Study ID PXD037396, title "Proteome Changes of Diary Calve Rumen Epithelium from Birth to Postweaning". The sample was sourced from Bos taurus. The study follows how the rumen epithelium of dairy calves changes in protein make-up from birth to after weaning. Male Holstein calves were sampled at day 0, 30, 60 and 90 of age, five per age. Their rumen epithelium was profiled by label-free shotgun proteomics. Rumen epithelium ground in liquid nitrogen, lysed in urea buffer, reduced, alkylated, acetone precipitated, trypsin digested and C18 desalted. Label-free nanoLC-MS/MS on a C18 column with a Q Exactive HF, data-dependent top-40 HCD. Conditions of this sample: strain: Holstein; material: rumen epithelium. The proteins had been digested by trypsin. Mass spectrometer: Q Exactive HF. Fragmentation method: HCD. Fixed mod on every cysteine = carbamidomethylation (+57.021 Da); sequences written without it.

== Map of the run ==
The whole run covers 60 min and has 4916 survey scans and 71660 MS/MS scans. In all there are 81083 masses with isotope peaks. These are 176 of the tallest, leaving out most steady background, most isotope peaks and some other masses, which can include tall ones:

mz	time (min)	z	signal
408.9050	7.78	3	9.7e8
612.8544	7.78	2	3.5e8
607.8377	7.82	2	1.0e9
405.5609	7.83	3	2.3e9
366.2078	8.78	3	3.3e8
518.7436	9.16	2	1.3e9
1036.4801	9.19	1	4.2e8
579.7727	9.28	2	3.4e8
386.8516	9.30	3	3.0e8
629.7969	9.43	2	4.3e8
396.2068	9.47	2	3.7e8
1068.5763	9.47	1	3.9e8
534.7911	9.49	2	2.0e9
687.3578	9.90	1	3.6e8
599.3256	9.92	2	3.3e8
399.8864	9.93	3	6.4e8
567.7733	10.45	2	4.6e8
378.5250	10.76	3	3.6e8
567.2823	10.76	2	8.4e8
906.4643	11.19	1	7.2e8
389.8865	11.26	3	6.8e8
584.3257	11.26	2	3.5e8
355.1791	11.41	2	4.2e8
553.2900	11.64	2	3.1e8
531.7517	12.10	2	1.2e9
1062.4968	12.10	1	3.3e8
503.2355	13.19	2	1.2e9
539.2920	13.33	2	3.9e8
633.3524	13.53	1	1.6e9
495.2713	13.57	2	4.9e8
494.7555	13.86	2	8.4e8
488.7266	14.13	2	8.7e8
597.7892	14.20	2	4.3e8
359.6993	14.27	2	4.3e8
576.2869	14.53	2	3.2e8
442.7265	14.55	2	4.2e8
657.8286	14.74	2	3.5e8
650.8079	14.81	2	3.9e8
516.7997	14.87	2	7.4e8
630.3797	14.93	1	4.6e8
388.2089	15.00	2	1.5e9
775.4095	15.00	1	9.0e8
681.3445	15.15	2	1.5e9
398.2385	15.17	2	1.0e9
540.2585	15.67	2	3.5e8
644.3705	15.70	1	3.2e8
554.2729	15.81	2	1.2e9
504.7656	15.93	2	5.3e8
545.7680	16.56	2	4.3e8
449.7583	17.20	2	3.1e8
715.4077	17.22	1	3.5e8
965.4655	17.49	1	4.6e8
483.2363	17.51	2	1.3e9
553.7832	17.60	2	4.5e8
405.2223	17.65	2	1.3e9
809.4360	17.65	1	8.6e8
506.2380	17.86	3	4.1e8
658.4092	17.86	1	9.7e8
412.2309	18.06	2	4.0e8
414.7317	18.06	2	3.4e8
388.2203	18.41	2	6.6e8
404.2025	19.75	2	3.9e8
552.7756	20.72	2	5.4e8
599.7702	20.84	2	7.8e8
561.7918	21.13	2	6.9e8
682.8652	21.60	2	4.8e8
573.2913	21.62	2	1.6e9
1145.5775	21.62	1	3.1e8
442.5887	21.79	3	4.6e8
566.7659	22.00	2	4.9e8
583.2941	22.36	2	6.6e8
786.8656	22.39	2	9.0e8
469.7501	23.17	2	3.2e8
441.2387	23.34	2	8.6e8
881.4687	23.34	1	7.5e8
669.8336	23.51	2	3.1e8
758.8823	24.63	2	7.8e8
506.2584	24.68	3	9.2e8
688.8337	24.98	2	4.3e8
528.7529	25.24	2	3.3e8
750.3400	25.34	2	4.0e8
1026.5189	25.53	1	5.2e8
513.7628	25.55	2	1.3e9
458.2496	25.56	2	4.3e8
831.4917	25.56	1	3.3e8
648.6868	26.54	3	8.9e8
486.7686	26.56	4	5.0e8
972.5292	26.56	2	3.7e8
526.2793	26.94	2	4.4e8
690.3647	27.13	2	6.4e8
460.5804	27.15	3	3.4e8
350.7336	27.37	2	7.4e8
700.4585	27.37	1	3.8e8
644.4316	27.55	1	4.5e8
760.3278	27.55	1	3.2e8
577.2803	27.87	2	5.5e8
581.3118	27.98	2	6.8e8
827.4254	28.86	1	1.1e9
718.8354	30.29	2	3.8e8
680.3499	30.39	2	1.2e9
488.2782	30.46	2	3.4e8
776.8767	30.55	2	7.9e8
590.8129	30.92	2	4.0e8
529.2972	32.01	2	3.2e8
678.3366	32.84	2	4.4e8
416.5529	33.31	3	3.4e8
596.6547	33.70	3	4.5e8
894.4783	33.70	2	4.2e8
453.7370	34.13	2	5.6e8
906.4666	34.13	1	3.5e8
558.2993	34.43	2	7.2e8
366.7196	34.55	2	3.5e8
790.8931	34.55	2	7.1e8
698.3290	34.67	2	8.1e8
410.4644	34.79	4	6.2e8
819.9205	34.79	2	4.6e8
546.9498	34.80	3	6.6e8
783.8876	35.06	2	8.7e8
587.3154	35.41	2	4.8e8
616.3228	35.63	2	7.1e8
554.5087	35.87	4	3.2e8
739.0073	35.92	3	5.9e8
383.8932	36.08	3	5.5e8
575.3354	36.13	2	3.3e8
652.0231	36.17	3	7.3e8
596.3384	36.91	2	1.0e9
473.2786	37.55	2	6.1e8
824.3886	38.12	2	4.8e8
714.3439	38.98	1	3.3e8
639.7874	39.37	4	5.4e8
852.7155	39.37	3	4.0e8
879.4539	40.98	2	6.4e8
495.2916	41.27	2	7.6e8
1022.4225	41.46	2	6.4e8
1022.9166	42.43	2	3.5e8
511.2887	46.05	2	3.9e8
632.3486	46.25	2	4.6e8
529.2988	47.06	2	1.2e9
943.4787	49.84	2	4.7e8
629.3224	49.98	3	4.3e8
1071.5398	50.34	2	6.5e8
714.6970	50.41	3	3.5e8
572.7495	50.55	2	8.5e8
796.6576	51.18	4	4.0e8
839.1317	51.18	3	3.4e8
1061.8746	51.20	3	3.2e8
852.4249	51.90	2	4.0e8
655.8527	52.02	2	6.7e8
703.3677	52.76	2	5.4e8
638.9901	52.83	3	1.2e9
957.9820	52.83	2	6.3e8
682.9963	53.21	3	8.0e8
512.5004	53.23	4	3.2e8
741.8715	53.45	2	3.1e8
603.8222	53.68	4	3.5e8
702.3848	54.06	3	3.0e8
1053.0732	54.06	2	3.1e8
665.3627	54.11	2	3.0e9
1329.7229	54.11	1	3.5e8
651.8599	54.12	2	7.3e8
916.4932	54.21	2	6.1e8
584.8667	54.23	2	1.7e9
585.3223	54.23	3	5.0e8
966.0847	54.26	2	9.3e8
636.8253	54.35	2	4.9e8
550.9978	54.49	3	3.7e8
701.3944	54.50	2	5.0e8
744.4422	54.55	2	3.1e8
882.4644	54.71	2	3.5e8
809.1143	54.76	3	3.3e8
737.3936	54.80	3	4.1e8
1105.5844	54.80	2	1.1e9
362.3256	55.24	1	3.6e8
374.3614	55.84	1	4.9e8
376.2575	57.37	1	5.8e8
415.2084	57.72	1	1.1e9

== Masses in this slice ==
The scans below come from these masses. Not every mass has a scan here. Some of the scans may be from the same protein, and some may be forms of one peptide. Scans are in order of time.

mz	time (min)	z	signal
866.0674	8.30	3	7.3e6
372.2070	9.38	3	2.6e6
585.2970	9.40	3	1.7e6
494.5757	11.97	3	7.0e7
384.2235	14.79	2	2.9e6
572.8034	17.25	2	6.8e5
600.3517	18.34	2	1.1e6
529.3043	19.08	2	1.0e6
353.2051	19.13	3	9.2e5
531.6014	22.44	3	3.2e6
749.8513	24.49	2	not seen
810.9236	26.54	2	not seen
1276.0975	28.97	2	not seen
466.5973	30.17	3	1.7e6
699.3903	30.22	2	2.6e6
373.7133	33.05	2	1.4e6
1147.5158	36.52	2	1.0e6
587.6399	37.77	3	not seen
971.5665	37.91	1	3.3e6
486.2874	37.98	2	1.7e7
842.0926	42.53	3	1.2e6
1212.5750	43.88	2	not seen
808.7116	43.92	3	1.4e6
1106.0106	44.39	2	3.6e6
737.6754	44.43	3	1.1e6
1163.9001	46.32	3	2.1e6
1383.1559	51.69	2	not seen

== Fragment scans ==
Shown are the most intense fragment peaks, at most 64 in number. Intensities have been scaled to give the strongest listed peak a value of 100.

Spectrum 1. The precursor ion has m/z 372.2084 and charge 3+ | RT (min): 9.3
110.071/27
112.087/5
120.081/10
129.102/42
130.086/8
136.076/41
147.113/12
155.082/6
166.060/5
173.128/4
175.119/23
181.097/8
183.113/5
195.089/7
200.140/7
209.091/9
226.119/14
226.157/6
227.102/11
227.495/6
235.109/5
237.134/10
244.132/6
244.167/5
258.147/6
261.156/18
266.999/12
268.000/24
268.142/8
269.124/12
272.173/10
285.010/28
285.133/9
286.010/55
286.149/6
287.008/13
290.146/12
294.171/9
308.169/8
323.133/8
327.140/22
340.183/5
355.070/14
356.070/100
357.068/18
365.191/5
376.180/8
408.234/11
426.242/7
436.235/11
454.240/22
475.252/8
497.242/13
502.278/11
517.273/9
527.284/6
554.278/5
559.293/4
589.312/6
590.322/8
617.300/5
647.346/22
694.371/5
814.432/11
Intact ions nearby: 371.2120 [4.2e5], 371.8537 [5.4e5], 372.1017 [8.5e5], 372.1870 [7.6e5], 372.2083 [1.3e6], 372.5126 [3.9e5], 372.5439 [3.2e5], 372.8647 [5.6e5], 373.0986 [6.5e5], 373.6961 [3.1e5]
What each peak is:
129.102: y1-H2O
261.156: y2
147.113: y1
814.432: y7
475.252: y4
376.180: y3
130.086: y1-NH3
244.132: y2-NH3
155.082: b2-H2O
527.284: b5
Likeliest peptide: TAKPEIVDNK - probable, 90%
Protein: Filamin B (FLNB, E1BKX7)

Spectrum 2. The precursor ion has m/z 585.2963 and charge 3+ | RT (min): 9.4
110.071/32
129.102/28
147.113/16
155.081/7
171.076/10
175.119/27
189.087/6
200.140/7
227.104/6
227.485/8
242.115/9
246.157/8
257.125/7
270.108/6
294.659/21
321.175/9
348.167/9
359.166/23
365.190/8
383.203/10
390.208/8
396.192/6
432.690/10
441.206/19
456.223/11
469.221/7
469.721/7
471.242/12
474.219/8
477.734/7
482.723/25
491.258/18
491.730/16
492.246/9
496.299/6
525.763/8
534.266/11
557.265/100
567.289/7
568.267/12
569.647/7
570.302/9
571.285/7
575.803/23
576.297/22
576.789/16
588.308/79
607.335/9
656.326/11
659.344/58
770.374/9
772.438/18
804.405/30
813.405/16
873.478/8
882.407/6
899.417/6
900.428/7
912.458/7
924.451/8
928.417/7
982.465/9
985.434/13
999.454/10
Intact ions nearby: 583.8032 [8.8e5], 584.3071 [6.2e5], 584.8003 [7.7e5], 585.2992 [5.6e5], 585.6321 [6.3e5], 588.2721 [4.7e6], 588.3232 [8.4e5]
What each peak is:
588.308: y6
659.344: y7
110.071: immonium H
804.405: y15-H2O++
175.119: y1
482.723: b8-H2O++
294.659: y6++
441.206: b7++
772.438: y8
491.258: y5
491.730: b8++
813.405: y15++
432.690: b7-NH3++
570.302: y6-H2O
607.335: b5
321.175: y7-H2O++
982.465: b8
873.478: y9
365.190: internal NIH
390.208: y4
571.285: y6-NH3
Likeliest peptide: KNNIHCNTIAPTAGSR - confident, 99%
Protein: Peroxisomal multifunctional enzyme type 2 (HSD17B4, A0AAF6DLX9)

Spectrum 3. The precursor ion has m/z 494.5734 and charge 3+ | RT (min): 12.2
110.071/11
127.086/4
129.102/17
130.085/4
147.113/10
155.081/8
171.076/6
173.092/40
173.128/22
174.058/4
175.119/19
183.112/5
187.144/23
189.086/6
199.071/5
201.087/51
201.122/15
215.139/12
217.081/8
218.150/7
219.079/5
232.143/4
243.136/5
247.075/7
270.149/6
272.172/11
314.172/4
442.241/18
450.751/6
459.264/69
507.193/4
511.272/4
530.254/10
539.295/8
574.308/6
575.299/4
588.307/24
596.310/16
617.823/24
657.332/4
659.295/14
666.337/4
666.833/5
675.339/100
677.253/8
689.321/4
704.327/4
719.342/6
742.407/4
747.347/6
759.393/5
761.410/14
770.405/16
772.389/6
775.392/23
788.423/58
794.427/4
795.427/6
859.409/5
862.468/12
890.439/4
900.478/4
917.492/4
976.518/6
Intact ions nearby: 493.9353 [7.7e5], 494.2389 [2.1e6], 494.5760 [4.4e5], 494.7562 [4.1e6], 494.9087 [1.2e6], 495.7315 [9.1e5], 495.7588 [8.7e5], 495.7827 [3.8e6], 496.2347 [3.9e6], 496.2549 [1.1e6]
What each peak is: -
Likeliest peptide: no reliable match

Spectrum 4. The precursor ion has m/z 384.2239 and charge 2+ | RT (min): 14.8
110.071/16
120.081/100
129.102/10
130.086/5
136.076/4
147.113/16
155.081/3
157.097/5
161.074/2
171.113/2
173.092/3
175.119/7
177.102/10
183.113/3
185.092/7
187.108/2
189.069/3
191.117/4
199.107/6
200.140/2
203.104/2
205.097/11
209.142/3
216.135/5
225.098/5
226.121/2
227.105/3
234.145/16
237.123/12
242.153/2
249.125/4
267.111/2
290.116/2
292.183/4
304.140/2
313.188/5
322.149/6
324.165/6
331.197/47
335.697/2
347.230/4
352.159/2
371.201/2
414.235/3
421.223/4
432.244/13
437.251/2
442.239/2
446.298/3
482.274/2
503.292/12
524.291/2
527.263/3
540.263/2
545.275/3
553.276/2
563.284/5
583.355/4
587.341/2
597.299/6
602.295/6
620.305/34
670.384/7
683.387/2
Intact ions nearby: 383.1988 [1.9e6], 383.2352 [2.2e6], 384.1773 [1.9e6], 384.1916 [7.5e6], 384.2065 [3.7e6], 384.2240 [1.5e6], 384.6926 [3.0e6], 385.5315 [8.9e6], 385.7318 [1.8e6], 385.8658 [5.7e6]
What each peak is:
234.145: y2
110.071: immonium H
147.113: y1
129.102: y1-H2O
185.092: b2
670.384: y6
324.165: internal SHV
322.149: b3
157.097: a2
216.135: y2-H2O
130.086: y1-NH3
421.223: b4
583.355: y5
347.230: y3
292.183: y5++
446.298: y4
304.140: b3-H2O
437.251: internal SHVL
335.697: y6++
Likeliest peptide: PSHVLSK - confident, 99%
Protein: Elongin-C (ELOC, Q2KII4)

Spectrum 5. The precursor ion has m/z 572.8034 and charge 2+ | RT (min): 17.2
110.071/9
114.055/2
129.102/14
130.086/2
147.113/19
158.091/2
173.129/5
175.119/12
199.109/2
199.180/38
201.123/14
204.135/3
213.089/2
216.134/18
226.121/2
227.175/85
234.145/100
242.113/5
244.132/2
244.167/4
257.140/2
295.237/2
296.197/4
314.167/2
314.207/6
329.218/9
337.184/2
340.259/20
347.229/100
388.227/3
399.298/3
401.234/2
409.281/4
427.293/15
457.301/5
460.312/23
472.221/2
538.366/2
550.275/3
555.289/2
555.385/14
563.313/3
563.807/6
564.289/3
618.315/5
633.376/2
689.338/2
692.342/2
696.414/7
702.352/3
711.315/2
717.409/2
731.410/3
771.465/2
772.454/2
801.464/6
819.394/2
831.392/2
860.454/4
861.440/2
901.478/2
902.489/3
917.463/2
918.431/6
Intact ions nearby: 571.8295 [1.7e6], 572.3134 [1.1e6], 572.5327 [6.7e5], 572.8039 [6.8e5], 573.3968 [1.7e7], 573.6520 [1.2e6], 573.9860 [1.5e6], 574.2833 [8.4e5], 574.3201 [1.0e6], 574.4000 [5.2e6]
What each peak is:
227.175: b2
199.180: a2
175.119: y1
314.207: b3
918.431: y9
296.197: b3-H2O
702.352: y7
564.289: prec-NH3++
314.167: y6-H2O++
831.392: y8
158.091: y1-NH3
Likeliest peptide: LLSEGADVNAR - unlikely, 30% / another sequence or form - likely, 70%
Protein: Mitochondrial disaggregase (CLPB, Q5E9N5), if the peptide is right

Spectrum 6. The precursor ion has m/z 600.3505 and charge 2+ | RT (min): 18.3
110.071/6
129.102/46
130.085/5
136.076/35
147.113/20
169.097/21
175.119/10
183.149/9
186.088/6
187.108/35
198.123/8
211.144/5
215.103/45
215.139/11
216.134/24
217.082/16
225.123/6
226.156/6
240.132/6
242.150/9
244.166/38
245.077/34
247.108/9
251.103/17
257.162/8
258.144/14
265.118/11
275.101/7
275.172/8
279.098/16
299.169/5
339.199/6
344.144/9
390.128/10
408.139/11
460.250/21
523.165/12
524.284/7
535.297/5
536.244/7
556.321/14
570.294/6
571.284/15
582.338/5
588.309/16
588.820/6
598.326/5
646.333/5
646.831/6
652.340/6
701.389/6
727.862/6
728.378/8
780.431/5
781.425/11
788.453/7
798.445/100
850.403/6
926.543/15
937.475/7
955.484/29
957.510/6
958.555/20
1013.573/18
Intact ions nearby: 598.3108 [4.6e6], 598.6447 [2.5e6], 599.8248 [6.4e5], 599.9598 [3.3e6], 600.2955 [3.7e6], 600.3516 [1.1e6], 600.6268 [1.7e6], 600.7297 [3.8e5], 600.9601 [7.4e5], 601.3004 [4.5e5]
What each peak is:
129.102: y1-H2O
147.113: y1
958.555: y9
242.150: b2
788.453: y7
225.123: b2-NH3
535.297: y10-NH3++
299.169: b3
130.085: y1-NH3
598.326: b6
Likeliest peptide: LQGIGEEVVKK - likely, 80% / another sequence or form - unlikely, 20%
Protein: Peroxisomal multifunctional enzyme type 2 (HSD17B4, A0AAF6DLX9), if the peptide is right
Probable second peptide in the scan: VDEYDYSKPIQGQQK (3+, m/z 599.96): b2 215.103, y2 275.172, b3 344.144, y4 460.250, y5 588.309, y7 798.445, y8 926.543, y9 1013.573

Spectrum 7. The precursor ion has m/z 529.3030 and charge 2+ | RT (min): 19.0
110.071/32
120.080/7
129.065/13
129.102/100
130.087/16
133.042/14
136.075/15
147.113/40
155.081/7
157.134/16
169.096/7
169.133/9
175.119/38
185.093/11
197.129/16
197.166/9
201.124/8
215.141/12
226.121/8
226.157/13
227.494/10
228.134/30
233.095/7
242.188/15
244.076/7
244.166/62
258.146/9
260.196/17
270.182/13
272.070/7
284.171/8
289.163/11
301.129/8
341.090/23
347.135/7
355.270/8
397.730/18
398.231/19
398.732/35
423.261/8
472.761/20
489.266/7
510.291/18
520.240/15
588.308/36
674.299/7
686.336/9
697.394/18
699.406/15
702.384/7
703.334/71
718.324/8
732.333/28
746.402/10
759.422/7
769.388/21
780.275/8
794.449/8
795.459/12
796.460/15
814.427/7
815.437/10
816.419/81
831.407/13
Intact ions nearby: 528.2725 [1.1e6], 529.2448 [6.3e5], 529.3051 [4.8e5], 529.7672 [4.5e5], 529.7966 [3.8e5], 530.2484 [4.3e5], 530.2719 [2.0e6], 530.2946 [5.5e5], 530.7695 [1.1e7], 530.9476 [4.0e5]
What each peak is:
816.419: y7
703.334: y6
175.119: y1
588.308: y5
472.761: y8++
510.291: b5-NH3
242.188: b2
289.163: y2
355.270: b3
Likeliest peptide: IKIN(+0.98)GLENR - confident, 99%
Protein: Filamin B (FLNB, E1BKX7)

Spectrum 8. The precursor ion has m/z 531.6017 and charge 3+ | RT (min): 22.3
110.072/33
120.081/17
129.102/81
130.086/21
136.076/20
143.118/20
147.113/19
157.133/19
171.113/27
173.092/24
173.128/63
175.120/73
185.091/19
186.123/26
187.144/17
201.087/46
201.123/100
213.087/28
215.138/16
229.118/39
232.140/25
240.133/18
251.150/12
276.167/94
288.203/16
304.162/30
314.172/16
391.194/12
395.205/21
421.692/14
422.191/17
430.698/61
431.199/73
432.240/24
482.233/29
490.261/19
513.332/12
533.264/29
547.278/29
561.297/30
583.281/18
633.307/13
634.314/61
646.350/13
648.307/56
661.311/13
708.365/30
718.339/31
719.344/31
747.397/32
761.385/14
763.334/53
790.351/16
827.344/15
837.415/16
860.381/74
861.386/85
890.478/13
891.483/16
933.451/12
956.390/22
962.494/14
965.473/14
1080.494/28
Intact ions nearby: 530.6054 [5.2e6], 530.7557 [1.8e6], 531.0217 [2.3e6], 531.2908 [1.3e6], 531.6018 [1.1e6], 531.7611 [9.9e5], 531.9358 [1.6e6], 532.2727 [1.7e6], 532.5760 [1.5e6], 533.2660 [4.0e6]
What each peak is:
201.123: a2
276.167: y2
175.120: y1
229.118: b2
708.365: y6
561.297: y5
1080.494: y9
490.261: y4
120.081: immonium F
837.415: y7
965.473: y8
633.307: y11++
391.194: y3
Likeliest peptide: VEVGKDQEFAVDTR - confident, 99%
Protein: Filamin B (FLNB, E1BKX7)

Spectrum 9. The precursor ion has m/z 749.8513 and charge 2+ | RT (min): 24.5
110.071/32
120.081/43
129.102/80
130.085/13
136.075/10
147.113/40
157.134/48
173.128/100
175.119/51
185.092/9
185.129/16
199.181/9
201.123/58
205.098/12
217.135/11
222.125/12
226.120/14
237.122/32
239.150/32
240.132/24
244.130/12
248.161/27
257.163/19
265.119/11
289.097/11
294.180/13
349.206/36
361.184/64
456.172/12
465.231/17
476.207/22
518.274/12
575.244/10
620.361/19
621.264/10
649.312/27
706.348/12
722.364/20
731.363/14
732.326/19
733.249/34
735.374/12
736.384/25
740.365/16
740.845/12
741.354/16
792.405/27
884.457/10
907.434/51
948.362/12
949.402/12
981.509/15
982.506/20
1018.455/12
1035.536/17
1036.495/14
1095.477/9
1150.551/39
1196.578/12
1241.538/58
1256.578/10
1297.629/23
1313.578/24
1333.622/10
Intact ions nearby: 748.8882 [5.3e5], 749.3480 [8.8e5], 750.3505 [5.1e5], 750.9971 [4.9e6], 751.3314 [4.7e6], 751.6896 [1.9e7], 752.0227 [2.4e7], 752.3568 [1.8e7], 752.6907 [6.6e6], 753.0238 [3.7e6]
What each peak is:
129.102: y1-H2O
1241.538: y10
120.081: immonium F
147.113: y1
239.150: b2-H2O
110.071: immonium H
240.132: b2-NH3
722.364: y6
257.163: b2
294.180: y2
130.085: y1-NH3
740.845: prec-NH3++
621.264: y10++
Likeliest peptide: KQPFCDGSHFFK at M+1 - likely, 70% / another sequence or form - unlikely, 30%
Protein: MLLT6, PHD finger containing (MLLT6, F1MLY5), if the peptide is right

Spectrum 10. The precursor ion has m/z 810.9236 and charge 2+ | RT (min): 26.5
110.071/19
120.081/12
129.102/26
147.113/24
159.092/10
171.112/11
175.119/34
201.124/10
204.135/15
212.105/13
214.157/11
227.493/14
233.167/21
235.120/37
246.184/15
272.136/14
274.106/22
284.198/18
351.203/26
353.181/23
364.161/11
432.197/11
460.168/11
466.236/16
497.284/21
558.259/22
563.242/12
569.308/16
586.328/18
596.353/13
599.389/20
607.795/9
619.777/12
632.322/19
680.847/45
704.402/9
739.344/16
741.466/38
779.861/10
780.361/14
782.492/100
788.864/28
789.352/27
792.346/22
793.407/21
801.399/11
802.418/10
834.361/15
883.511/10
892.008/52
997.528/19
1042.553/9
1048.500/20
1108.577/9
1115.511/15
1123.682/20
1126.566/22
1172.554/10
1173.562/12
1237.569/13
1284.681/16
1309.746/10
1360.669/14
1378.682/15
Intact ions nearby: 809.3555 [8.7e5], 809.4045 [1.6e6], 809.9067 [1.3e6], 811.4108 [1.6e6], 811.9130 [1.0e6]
What each peak is:
680.847: y12++
129.102: y1-H2O
147.113: y1
1126.566: y10
233.167: a2
110.071: immonium H
997.528: y9
632.322: y11++
739.344: b6
246.184: y2
1360.669: y12
120.081: immonium F
364.161: internal PHE
802.418: prec-NH3++
1108.577: y10-H2O
Likeliest peptide: FIPHEN(+0.98)GIHTIDVK - confident, 98%
Protein: Filamin B (FLNB, E1BKX7)

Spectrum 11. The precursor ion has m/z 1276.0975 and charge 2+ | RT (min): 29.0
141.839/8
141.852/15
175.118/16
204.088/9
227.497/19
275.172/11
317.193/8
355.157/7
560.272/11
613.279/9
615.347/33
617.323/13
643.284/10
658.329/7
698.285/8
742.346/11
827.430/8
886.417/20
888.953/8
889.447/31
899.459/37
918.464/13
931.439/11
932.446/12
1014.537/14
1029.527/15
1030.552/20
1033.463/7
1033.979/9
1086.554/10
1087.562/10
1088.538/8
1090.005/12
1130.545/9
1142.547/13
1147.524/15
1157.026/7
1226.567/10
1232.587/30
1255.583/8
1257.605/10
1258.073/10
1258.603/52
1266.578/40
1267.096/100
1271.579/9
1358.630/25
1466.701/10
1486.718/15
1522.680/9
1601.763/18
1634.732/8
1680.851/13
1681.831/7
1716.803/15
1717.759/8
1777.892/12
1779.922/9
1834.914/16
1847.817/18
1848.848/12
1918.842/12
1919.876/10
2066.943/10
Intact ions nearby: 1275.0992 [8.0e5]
What each peak is:
1267.096: prec-NH3++
1266.578: prec-H2O++
899.459: y8
1358.630: y12
1847.817: y16
1601.763: y14
175.118: y1
1486.718: y13
1147.524: y20++
1142.547: y10
1918.842: y17
1090.005: y19++
560.272: y5
931.439: b16++
1522.680: b13
1271.579: y11
1634.732: b14-NH3
317.193: y3
1033.463: y18++
355.157: b3-NH3
Likeliest peptide: QKDIFAMDDKSENEPIENEAAR at M+1 - confident, 99%
Protein: Succinate--CoA ligase [GDP-forming] subunit beta, mitochondrial (SUCLG2, Q3MHX5)

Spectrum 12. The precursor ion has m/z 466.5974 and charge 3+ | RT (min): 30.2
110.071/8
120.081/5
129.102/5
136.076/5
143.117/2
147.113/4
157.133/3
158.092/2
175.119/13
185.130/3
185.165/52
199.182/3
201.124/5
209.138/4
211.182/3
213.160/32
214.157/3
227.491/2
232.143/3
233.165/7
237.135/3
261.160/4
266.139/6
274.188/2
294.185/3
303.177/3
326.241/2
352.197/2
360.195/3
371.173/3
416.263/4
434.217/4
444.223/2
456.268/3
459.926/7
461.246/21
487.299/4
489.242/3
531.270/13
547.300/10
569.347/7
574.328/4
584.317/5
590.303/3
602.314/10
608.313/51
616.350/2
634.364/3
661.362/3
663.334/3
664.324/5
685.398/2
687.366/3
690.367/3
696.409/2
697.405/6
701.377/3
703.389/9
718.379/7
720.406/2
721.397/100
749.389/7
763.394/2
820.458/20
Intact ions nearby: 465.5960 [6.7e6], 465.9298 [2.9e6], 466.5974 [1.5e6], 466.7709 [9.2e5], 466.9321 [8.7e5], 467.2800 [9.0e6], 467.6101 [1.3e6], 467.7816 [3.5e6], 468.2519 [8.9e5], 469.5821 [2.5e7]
What each peak is:
175.119: y1
531.270: y5
266.139: y5++
697.405: b6
584.317: b5
434.217: y4
303.177: y3
232.143: y2
701.377: y7
158.092: y1-NH3
Likeliest peptide: KVVPCLVAPMAGR - probable, 90%
Protein: Filamin B (FLNB, E1BKX7)
Probable second peptide in the scan: IVIFTQGR (2+, m/z 467.28): b2 213.160, b3 326.241, y4 461.246, y5 608.313, y6 721.397

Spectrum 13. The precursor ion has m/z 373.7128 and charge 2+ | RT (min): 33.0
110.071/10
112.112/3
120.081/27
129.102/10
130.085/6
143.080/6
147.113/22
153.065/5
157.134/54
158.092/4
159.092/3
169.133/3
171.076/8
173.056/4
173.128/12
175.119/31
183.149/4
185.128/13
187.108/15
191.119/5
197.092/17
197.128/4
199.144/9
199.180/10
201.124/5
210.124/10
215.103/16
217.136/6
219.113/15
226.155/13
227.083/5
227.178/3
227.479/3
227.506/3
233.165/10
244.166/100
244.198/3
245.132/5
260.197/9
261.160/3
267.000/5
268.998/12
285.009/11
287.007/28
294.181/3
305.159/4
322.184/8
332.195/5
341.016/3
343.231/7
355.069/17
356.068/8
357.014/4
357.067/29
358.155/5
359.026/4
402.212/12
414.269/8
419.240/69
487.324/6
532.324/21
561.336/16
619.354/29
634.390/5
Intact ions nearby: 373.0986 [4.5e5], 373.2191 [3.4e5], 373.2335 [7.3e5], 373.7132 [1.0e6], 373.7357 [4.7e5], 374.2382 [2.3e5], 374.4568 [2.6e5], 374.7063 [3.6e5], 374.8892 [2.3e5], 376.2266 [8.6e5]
What each peak is: -
Likeliest peptide: no confident match

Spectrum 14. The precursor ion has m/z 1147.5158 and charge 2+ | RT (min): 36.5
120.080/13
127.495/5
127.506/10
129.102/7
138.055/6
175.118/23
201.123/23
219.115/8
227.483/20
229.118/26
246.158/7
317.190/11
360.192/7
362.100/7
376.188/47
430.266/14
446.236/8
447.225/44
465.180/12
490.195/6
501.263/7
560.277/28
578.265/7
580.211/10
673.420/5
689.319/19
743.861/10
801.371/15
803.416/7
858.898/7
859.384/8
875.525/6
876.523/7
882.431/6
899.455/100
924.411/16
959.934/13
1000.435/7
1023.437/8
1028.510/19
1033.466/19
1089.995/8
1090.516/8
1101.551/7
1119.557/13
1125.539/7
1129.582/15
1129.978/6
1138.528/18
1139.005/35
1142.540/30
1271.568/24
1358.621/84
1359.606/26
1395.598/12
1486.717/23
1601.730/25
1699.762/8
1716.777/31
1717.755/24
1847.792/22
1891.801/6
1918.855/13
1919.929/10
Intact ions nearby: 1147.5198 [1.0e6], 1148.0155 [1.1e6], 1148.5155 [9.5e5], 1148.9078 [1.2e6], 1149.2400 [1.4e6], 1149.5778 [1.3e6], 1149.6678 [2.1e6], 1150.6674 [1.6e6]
What each peak is:
899.455: y8
1358.621: y12
376.188: b3
447.225: b4
1139.005: prec-NH3++
1716.777: y15
1142.540: y10
560.277: y5
229.118: b2
1601.730: y14
1717.755: b15-NH3
1271.568: y11
201.123: a2
1486.717: y13
175.118: y1
1847.792: y16
689.319: y6
1033.466: y18++
1028.510: y9
1138.528: prec-H2O++
924.411: y16++
801.371: y14++
120.080: immonium F
959.934: y17++
1918.855: y17
465.180: internal FAMD
1395.598: b12
317.190: y3
743.861: y13++
219.115: internal FA
1023.437: b9
1089.995: y19++
446.236: y4
1699.762: y15-NH3
578.265: b5
858.898: y15++
362.100: internal MDD
1125.539: y10-NH3
246.158: y2
882.431: y8-NH3
490.195: internal MDDK
Likeliest peptide: DIFAMDDKSENEPIENEAAR - confident, 99%
Protein: Succinate--CoA ligase [GDP-forming] subunit beta, mitochondrial (SUCLG2, Q3MHX5)

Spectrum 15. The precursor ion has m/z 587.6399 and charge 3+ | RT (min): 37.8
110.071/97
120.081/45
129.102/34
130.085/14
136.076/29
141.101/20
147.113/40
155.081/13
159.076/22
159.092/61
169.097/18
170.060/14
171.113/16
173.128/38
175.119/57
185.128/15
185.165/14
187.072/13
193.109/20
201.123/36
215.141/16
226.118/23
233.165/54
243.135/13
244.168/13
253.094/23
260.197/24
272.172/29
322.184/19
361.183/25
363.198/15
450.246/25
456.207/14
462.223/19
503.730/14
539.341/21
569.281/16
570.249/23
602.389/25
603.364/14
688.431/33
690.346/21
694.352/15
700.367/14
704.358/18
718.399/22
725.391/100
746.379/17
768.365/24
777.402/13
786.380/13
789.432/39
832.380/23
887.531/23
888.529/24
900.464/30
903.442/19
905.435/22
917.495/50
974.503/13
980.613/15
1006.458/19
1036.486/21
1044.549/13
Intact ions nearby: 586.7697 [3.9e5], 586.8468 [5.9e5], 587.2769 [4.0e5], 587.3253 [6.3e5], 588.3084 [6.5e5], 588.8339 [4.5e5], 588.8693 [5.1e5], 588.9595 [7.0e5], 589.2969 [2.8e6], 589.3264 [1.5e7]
What each peak is:
725.391: y6
110.071: immonium H
175.119: y1
136.076: immonium Y
272.172: y2
768.365: b7-H2O
253.094: b2
905.435: b8-H2O
462.223: b8++
363.198: y6++
786.380: b7
Likeliest peptide: DHGLLSYHIPQVEPR - probable, 90%
Protein: Small ribosomal subunit protein mS40 (MRPS18B, P82918)

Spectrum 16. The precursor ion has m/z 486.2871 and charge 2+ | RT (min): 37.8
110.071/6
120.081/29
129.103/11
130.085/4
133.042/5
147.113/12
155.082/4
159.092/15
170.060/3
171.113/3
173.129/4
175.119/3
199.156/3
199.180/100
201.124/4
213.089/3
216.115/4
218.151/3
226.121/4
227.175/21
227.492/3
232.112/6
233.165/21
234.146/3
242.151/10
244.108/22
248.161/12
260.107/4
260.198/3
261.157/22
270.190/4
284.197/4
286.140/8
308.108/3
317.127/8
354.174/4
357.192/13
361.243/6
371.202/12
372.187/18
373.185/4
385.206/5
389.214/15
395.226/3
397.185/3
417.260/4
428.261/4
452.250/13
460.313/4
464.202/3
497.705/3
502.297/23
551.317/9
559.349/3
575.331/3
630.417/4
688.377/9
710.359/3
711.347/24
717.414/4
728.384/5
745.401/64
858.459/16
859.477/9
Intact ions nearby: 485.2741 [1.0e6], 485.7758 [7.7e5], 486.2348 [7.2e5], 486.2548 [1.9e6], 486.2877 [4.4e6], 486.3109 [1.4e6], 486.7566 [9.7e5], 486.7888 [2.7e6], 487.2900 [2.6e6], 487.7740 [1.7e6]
What each peak is:
199.180: a2
745.401: y6
502.297: y4
244.108: internal GW
261.157: y2
227.175: b2
372.187: y3-NH3
389.214: y3
159.092: immonium W
357.192: internal LGW
371.202: y3-H2O
147.113: y1
129.103: y1-H2O
242.151: internal IQ
688.377: y5
216.115: internal GW-CO
130.085: y1-NH3
284.197: b3
171.113: internal LG
Likeliest peptide: LLGWIQNK - confident, 99%
Protein: Filamin B (FLNB, E1BKX7)

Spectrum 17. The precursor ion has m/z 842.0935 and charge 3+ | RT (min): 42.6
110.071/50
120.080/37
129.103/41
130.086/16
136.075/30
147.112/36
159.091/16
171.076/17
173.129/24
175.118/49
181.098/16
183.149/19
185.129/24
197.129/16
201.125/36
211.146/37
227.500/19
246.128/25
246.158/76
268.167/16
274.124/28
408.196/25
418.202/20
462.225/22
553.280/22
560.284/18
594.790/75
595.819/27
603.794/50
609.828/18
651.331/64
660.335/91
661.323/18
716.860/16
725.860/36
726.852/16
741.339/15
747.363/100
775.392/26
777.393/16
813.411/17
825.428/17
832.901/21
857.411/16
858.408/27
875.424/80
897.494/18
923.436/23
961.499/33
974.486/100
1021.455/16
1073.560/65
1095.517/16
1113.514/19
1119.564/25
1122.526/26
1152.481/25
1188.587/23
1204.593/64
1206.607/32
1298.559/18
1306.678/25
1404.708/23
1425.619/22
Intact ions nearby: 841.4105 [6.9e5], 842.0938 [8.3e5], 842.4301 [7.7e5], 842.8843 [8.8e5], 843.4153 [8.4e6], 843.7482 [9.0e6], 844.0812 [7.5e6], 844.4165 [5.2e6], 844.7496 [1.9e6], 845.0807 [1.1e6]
What each peak is:
747.363: y7
974.486: y9
660.335: y6
875.424: y8
246.158: y2
594.790: b12-H2O++
1073.560: y10
651.331: b6
1204.593: y11
603.794: b12++
110.071: immonium H
175.118: y1
725.860: b14++
201.125: internal SI
1206.607: b12
858.408: y8-NH3
775.392: b15++
1119.564: b11
173.129: internal SI-CO
923.436: b9
1404.708: y13
1188.587: b12-H2O
462.225: b9++
418.202: y4
560.284: b11++
181.098: y3++
197.129: internal PV
716.860: b14-H2O++
857.411: y8-H2O
Likeliest peptide: KN(+0.98)GNHVANSPVSIMVVQSEIGDAR at M+1 - likely, 75% / KNGN(+0.98)HVANSPVSIMVVQSEIGDAR at M+1 - unlikely, 15% / another sequence or form - unlikely, 10%
Protein: Filamin B (FLNB, E1BKX7)

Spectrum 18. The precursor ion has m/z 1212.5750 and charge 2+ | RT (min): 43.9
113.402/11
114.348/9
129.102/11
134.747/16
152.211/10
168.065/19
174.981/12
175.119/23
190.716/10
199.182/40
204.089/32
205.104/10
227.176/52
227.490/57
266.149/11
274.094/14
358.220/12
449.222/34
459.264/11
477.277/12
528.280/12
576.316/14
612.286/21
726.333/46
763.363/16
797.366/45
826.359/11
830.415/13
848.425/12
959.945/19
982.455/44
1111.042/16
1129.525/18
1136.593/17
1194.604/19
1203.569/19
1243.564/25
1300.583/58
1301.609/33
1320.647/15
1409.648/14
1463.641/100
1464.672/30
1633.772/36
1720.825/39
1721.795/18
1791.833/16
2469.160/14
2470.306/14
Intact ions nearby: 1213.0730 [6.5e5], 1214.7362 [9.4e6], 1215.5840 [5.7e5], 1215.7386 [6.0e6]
What each peak is:
1463.641: y13
1300.583: y12
227.176: b2
726.333: y6
797.366: y7
982.455: y9
199.182: a2
1720.825: y16
1633.772: y15
449.222: y4
1243.564: y11
612.286: y5
1203.569: prec-H2O++
1129.525: y10
1791.833: y17
830.415: b9-H2O
528.280: b5-H2O
848.425: b9
358.220: b3
459.264: b4
Likeliest peptide: IIMTSSASGIYGNFGQANYCAAK - confident, 99%
Protein: Peroxisomal multifunctional enzyme type 2 (HSD17B4, A0AAF6DLX9)

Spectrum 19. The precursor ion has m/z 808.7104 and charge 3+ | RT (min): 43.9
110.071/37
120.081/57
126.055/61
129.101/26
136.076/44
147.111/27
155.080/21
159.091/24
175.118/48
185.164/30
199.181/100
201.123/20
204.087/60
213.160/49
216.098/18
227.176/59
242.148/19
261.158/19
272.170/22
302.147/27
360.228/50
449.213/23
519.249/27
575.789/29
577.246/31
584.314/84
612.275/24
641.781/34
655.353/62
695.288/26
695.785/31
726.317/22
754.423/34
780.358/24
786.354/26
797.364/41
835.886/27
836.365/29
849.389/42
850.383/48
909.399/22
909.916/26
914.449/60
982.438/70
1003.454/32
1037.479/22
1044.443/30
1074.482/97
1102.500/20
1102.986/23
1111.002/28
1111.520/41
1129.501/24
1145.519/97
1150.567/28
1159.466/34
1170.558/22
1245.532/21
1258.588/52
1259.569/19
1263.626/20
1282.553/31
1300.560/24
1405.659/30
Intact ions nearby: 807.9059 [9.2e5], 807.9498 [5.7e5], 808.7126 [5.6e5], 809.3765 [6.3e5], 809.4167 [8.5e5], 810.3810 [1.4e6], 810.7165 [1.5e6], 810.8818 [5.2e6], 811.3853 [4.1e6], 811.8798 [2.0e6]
The same neutral mass as scan 18, at another charge and at about the same time. Shared peaks include that scan's b2, y4, y5, y6, y9, y10 and y12.
What each peak is:
199.181: a2
982.438: y9
227.176: b2
120.081: immonium F
136.076: immonium Y
147.111: y1
129.101: y1-H2O
612.275: y5
1300.560: y12
1129.501: y10
449.213: y4
726.317: y6
201.123: y2-NH3
216.098: internal ASG
Likeliest peptide: IIMTSSASGIYGNFGQANYCAAK - probable, 90%
Protein: Peroxisomal multifunctional enzyme type 2 (HSD17B4, A0AAF6DLX9)

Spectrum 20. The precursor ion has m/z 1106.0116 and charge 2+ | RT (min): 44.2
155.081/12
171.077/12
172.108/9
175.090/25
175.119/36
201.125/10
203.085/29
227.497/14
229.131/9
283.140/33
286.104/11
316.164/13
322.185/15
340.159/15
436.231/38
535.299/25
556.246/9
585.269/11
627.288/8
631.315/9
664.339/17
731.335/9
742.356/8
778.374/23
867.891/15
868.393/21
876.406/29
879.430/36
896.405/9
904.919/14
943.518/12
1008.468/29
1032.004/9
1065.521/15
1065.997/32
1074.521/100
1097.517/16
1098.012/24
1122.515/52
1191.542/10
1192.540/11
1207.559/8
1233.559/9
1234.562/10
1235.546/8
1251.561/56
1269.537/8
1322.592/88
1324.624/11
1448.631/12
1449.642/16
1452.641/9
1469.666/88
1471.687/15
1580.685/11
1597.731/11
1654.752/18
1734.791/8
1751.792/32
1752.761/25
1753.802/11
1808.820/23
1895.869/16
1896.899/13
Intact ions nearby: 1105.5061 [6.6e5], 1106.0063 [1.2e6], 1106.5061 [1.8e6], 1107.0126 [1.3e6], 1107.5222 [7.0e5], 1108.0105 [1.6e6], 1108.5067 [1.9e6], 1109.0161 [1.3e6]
What each peak is:
1469.666: y12
1322.592: y11
1251.561: y10
1122.515: y9
436.231: y3
175.119: y1
879.430: y7
283.140: internal PGQ
1751.792: y15
203.085: b2
876.406: y15++
1008.468: y8
535.299: y4
175.090: a2
1098.012: prec-NH3++ M+1
778.374: y6
1808.820: y16
868.393: y15-NH3++ M+1
1654.752: y14
664.339: y5
1895.869: y17
1097.517: prec-NH3++
322.185: y2
867.891: y15-NH3++
340.159: internal GPGQ
904.919: y16++
316.164: b3
155.081: internal GP
1580.685: y13-NH3
1597.731: y13
201.125: internal LS
1234.562: y10-H2O M+1
1233.559: y10-H2O
896.405: y16-NH3++
1452.641: y12-NH3
742.356: b8
1734.791: y15-NH3
Likeliest peptide: AMLSGPGQFAENETNEVNFR - confident, 99%
Protein: Elongin-C (ELOC, Q2KII4)

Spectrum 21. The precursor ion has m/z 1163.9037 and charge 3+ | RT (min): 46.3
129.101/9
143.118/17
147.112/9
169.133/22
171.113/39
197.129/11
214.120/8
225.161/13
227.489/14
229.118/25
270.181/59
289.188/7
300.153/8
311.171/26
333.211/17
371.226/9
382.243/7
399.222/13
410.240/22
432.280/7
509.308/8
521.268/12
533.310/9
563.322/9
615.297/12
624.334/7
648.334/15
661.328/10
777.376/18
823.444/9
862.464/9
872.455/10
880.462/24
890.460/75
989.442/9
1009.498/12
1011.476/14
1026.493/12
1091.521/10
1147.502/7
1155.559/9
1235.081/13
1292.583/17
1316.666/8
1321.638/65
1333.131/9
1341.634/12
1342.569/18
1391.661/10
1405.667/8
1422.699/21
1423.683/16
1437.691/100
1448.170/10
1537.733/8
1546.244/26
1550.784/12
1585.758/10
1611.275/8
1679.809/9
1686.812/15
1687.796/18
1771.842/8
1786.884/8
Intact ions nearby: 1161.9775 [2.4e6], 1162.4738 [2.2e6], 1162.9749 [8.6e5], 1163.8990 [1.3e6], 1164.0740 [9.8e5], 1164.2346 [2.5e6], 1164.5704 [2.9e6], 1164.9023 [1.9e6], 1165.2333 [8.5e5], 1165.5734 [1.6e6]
What each peak is:
1321.638: y12
270.181: b3
171.113: b2
1546.244: y29++
311.171: internal PVN
229.118: internal VE
880.462: y8
410.240: internal PVNV
169.133: internal PV-CO
1422.699: y13
1687.796: b17-NH3
143.118: a2
333.211: y3
1686.812: y15
399.222: b4
1009.498: y9
1341.634: y25++
197.129: internal PV
1585.758: y14
1091.521: y20++
661.328: y12++
1448.170: y27++
563.322: y5
129.101: y1-H2O
147.112: y1
823.444: y7
1333.131: y25-NH3++
862.464: y8-H2O
371.226: a4
1537.733: y29-NH3++
1405.667: y13-NH3
214.120: internal VN
1786.884: b18-NH3
509.308: internal PVNVV
432.280: y4
624.334: internal PVNVVD
Likeliest peptide: GLVEPVNVVDNGDGTHTVTYTPSQEGPYMVSVK - confident, 99%
Protein: Filamin B (FLNB, E1BKX7)

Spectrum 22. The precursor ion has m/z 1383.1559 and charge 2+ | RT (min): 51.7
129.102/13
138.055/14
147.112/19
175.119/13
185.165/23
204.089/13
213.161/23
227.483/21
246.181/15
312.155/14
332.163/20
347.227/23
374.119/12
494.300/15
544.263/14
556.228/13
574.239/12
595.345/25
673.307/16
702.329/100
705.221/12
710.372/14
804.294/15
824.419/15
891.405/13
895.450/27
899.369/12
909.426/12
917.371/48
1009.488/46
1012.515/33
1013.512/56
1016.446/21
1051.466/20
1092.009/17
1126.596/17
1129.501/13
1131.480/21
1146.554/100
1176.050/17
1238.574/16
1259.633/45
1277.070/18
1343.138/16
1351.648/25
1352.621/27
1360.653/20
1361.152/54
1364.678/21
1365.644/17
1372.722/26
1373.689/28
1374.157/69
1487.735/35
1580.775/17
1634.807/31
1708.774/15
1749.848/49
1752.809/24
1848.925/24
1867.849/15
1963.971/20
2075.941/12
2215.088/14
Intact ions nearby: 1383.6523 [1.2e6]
What each peak is:
1146.554: y10
1374.157: prec-H2O++
1749.848: y15
917.371: b8
1009.488: y9
1259.633: y11
1487.735: y13
1634.807: y14
895.450: y8
1372.722: y12
595.345: y5
1848.925: y16
185.165: a2
213.161: b2
347.227: y3
1016.446: b9
1131.480: b10
1963.971: y17
147.112: y1
1277.070: y22++
1176.050: y20++
673.307: b6
494.300: y4
824.419: y7
246.181: y2
710.372: y6
544.263: b5
129.102: y1-H2O
899.369: b8-H2O
374.119: internal DEE
2075.941: y18-NH3
Likeliest peptide: VLSDEEEDVDFDIIHNANDTFTVK - probable, 90%
Protein: Filamin B (FLNB, E1BKX7)

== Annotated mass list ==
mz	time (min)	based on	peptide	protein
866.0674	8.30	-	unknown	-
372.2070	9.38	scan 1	TAKPEIVDNK	FLNB
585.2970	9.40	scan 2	KNNIHCNTIAPTAGSR	HSD17B4
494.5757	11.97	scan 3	unknown	-
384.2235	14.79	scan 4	PSHVLSK	ELOC
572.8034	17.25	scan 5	LLSEGADVNAR (only a guess)	CLPB, if the peptide is right
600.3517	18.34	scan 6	LQGIGEEVVKK (uncertain)	HSD17B4, if the peptide is right
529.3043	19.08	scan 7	IKIN(+0.98)GLENR	FLNB
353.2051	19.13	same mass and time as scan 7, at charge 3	IKIN(+0.98)GLENR	FLNB
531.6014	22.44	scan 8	VEVGKDQEFAVDTR	FLNB
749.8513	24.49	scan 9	KQPFCDGSHFFK at M+1 (uncertain)	MLLT6, if the peptide is right
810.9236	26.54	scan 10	FIPHEN(+0.98)GIHTIDVK	FLNB
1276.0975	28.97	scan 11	QKDIFAMDDKSENEPIENEAAR at M+1	SUCLG2
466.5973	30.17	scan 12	KVVPCLVAPMAGR	FLNB
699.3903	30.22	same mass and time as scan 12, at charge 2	KVVPCLVAPMAGR	FLNB
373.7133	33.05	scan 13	unknown	-
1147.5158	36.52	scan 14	DIFAMDDKSENEPIENEAAR	SUCLG2
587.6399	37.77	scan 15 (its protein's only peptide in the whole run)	DHGLLSYHIPQVEPR	MRPS18B (rests on one peptide)
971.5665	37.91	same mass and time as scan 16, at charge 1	LLGWIQNK	FLNB
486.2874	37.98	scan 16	LLGWIQNK	FLNB
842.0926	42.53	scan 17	KN(+0.98)GNHVANSPVSIMVVQSEIGDAR at M+1 (uncertain)	FLNB
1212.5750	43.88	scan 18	IIMTSSASGIYGNFGQANYCAAK	HSD17B4
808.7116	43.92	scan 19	IIMTSSASGIYGNFGQANYCAAK	HSD17B4
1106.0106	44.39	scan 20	AMLSGPGQFAENETNEVNFR	ELOC
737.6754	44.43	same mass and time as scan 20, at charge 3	AMLSGPGQFAENETNEVNFR	ELOC
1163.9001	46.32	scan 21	GLVEPVNVVDNGDGTHTVTYTPSQEGPYMVSVK	FLNB
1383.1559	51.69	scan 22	VLSDEEEDVDFDIIHNANDTFTVK	FLNB

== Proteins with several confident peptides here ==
- Scans 1, 7, 8, 10, 12, 16, 17, 21 and 22: 9 peptides of Filamin B (FLNB, E1BKX7). These scans cover residues 145-152, 787-810, 947-969, 987-999, 1495-1527, 1802-1811, 2011-2034 and 2378-2391 of its 2633 residues.
- Scans 2, 18 and 19: 2 peptides of Peroxisomal multifunctional enzyme type 2 (HSD17B4, A0AAF6DLX9). These scans cover residues 146-168 and 184-199 of its 746 residues. Scan 6 may belong here too.
- Scans 4 and 20: 2 peptides of Elongin-C (ELOC, Q2KII4). These scans cover residues 44-63 and 66-72 of its 112 residues.
- Scans 11 and 14: 2 peptides of Succinate--CoA ligase [GDP-forming] subunit beta, mitochondrial (SUCLG2, Q3MHX5). These scans cover residues 270-291 of its 432 residues.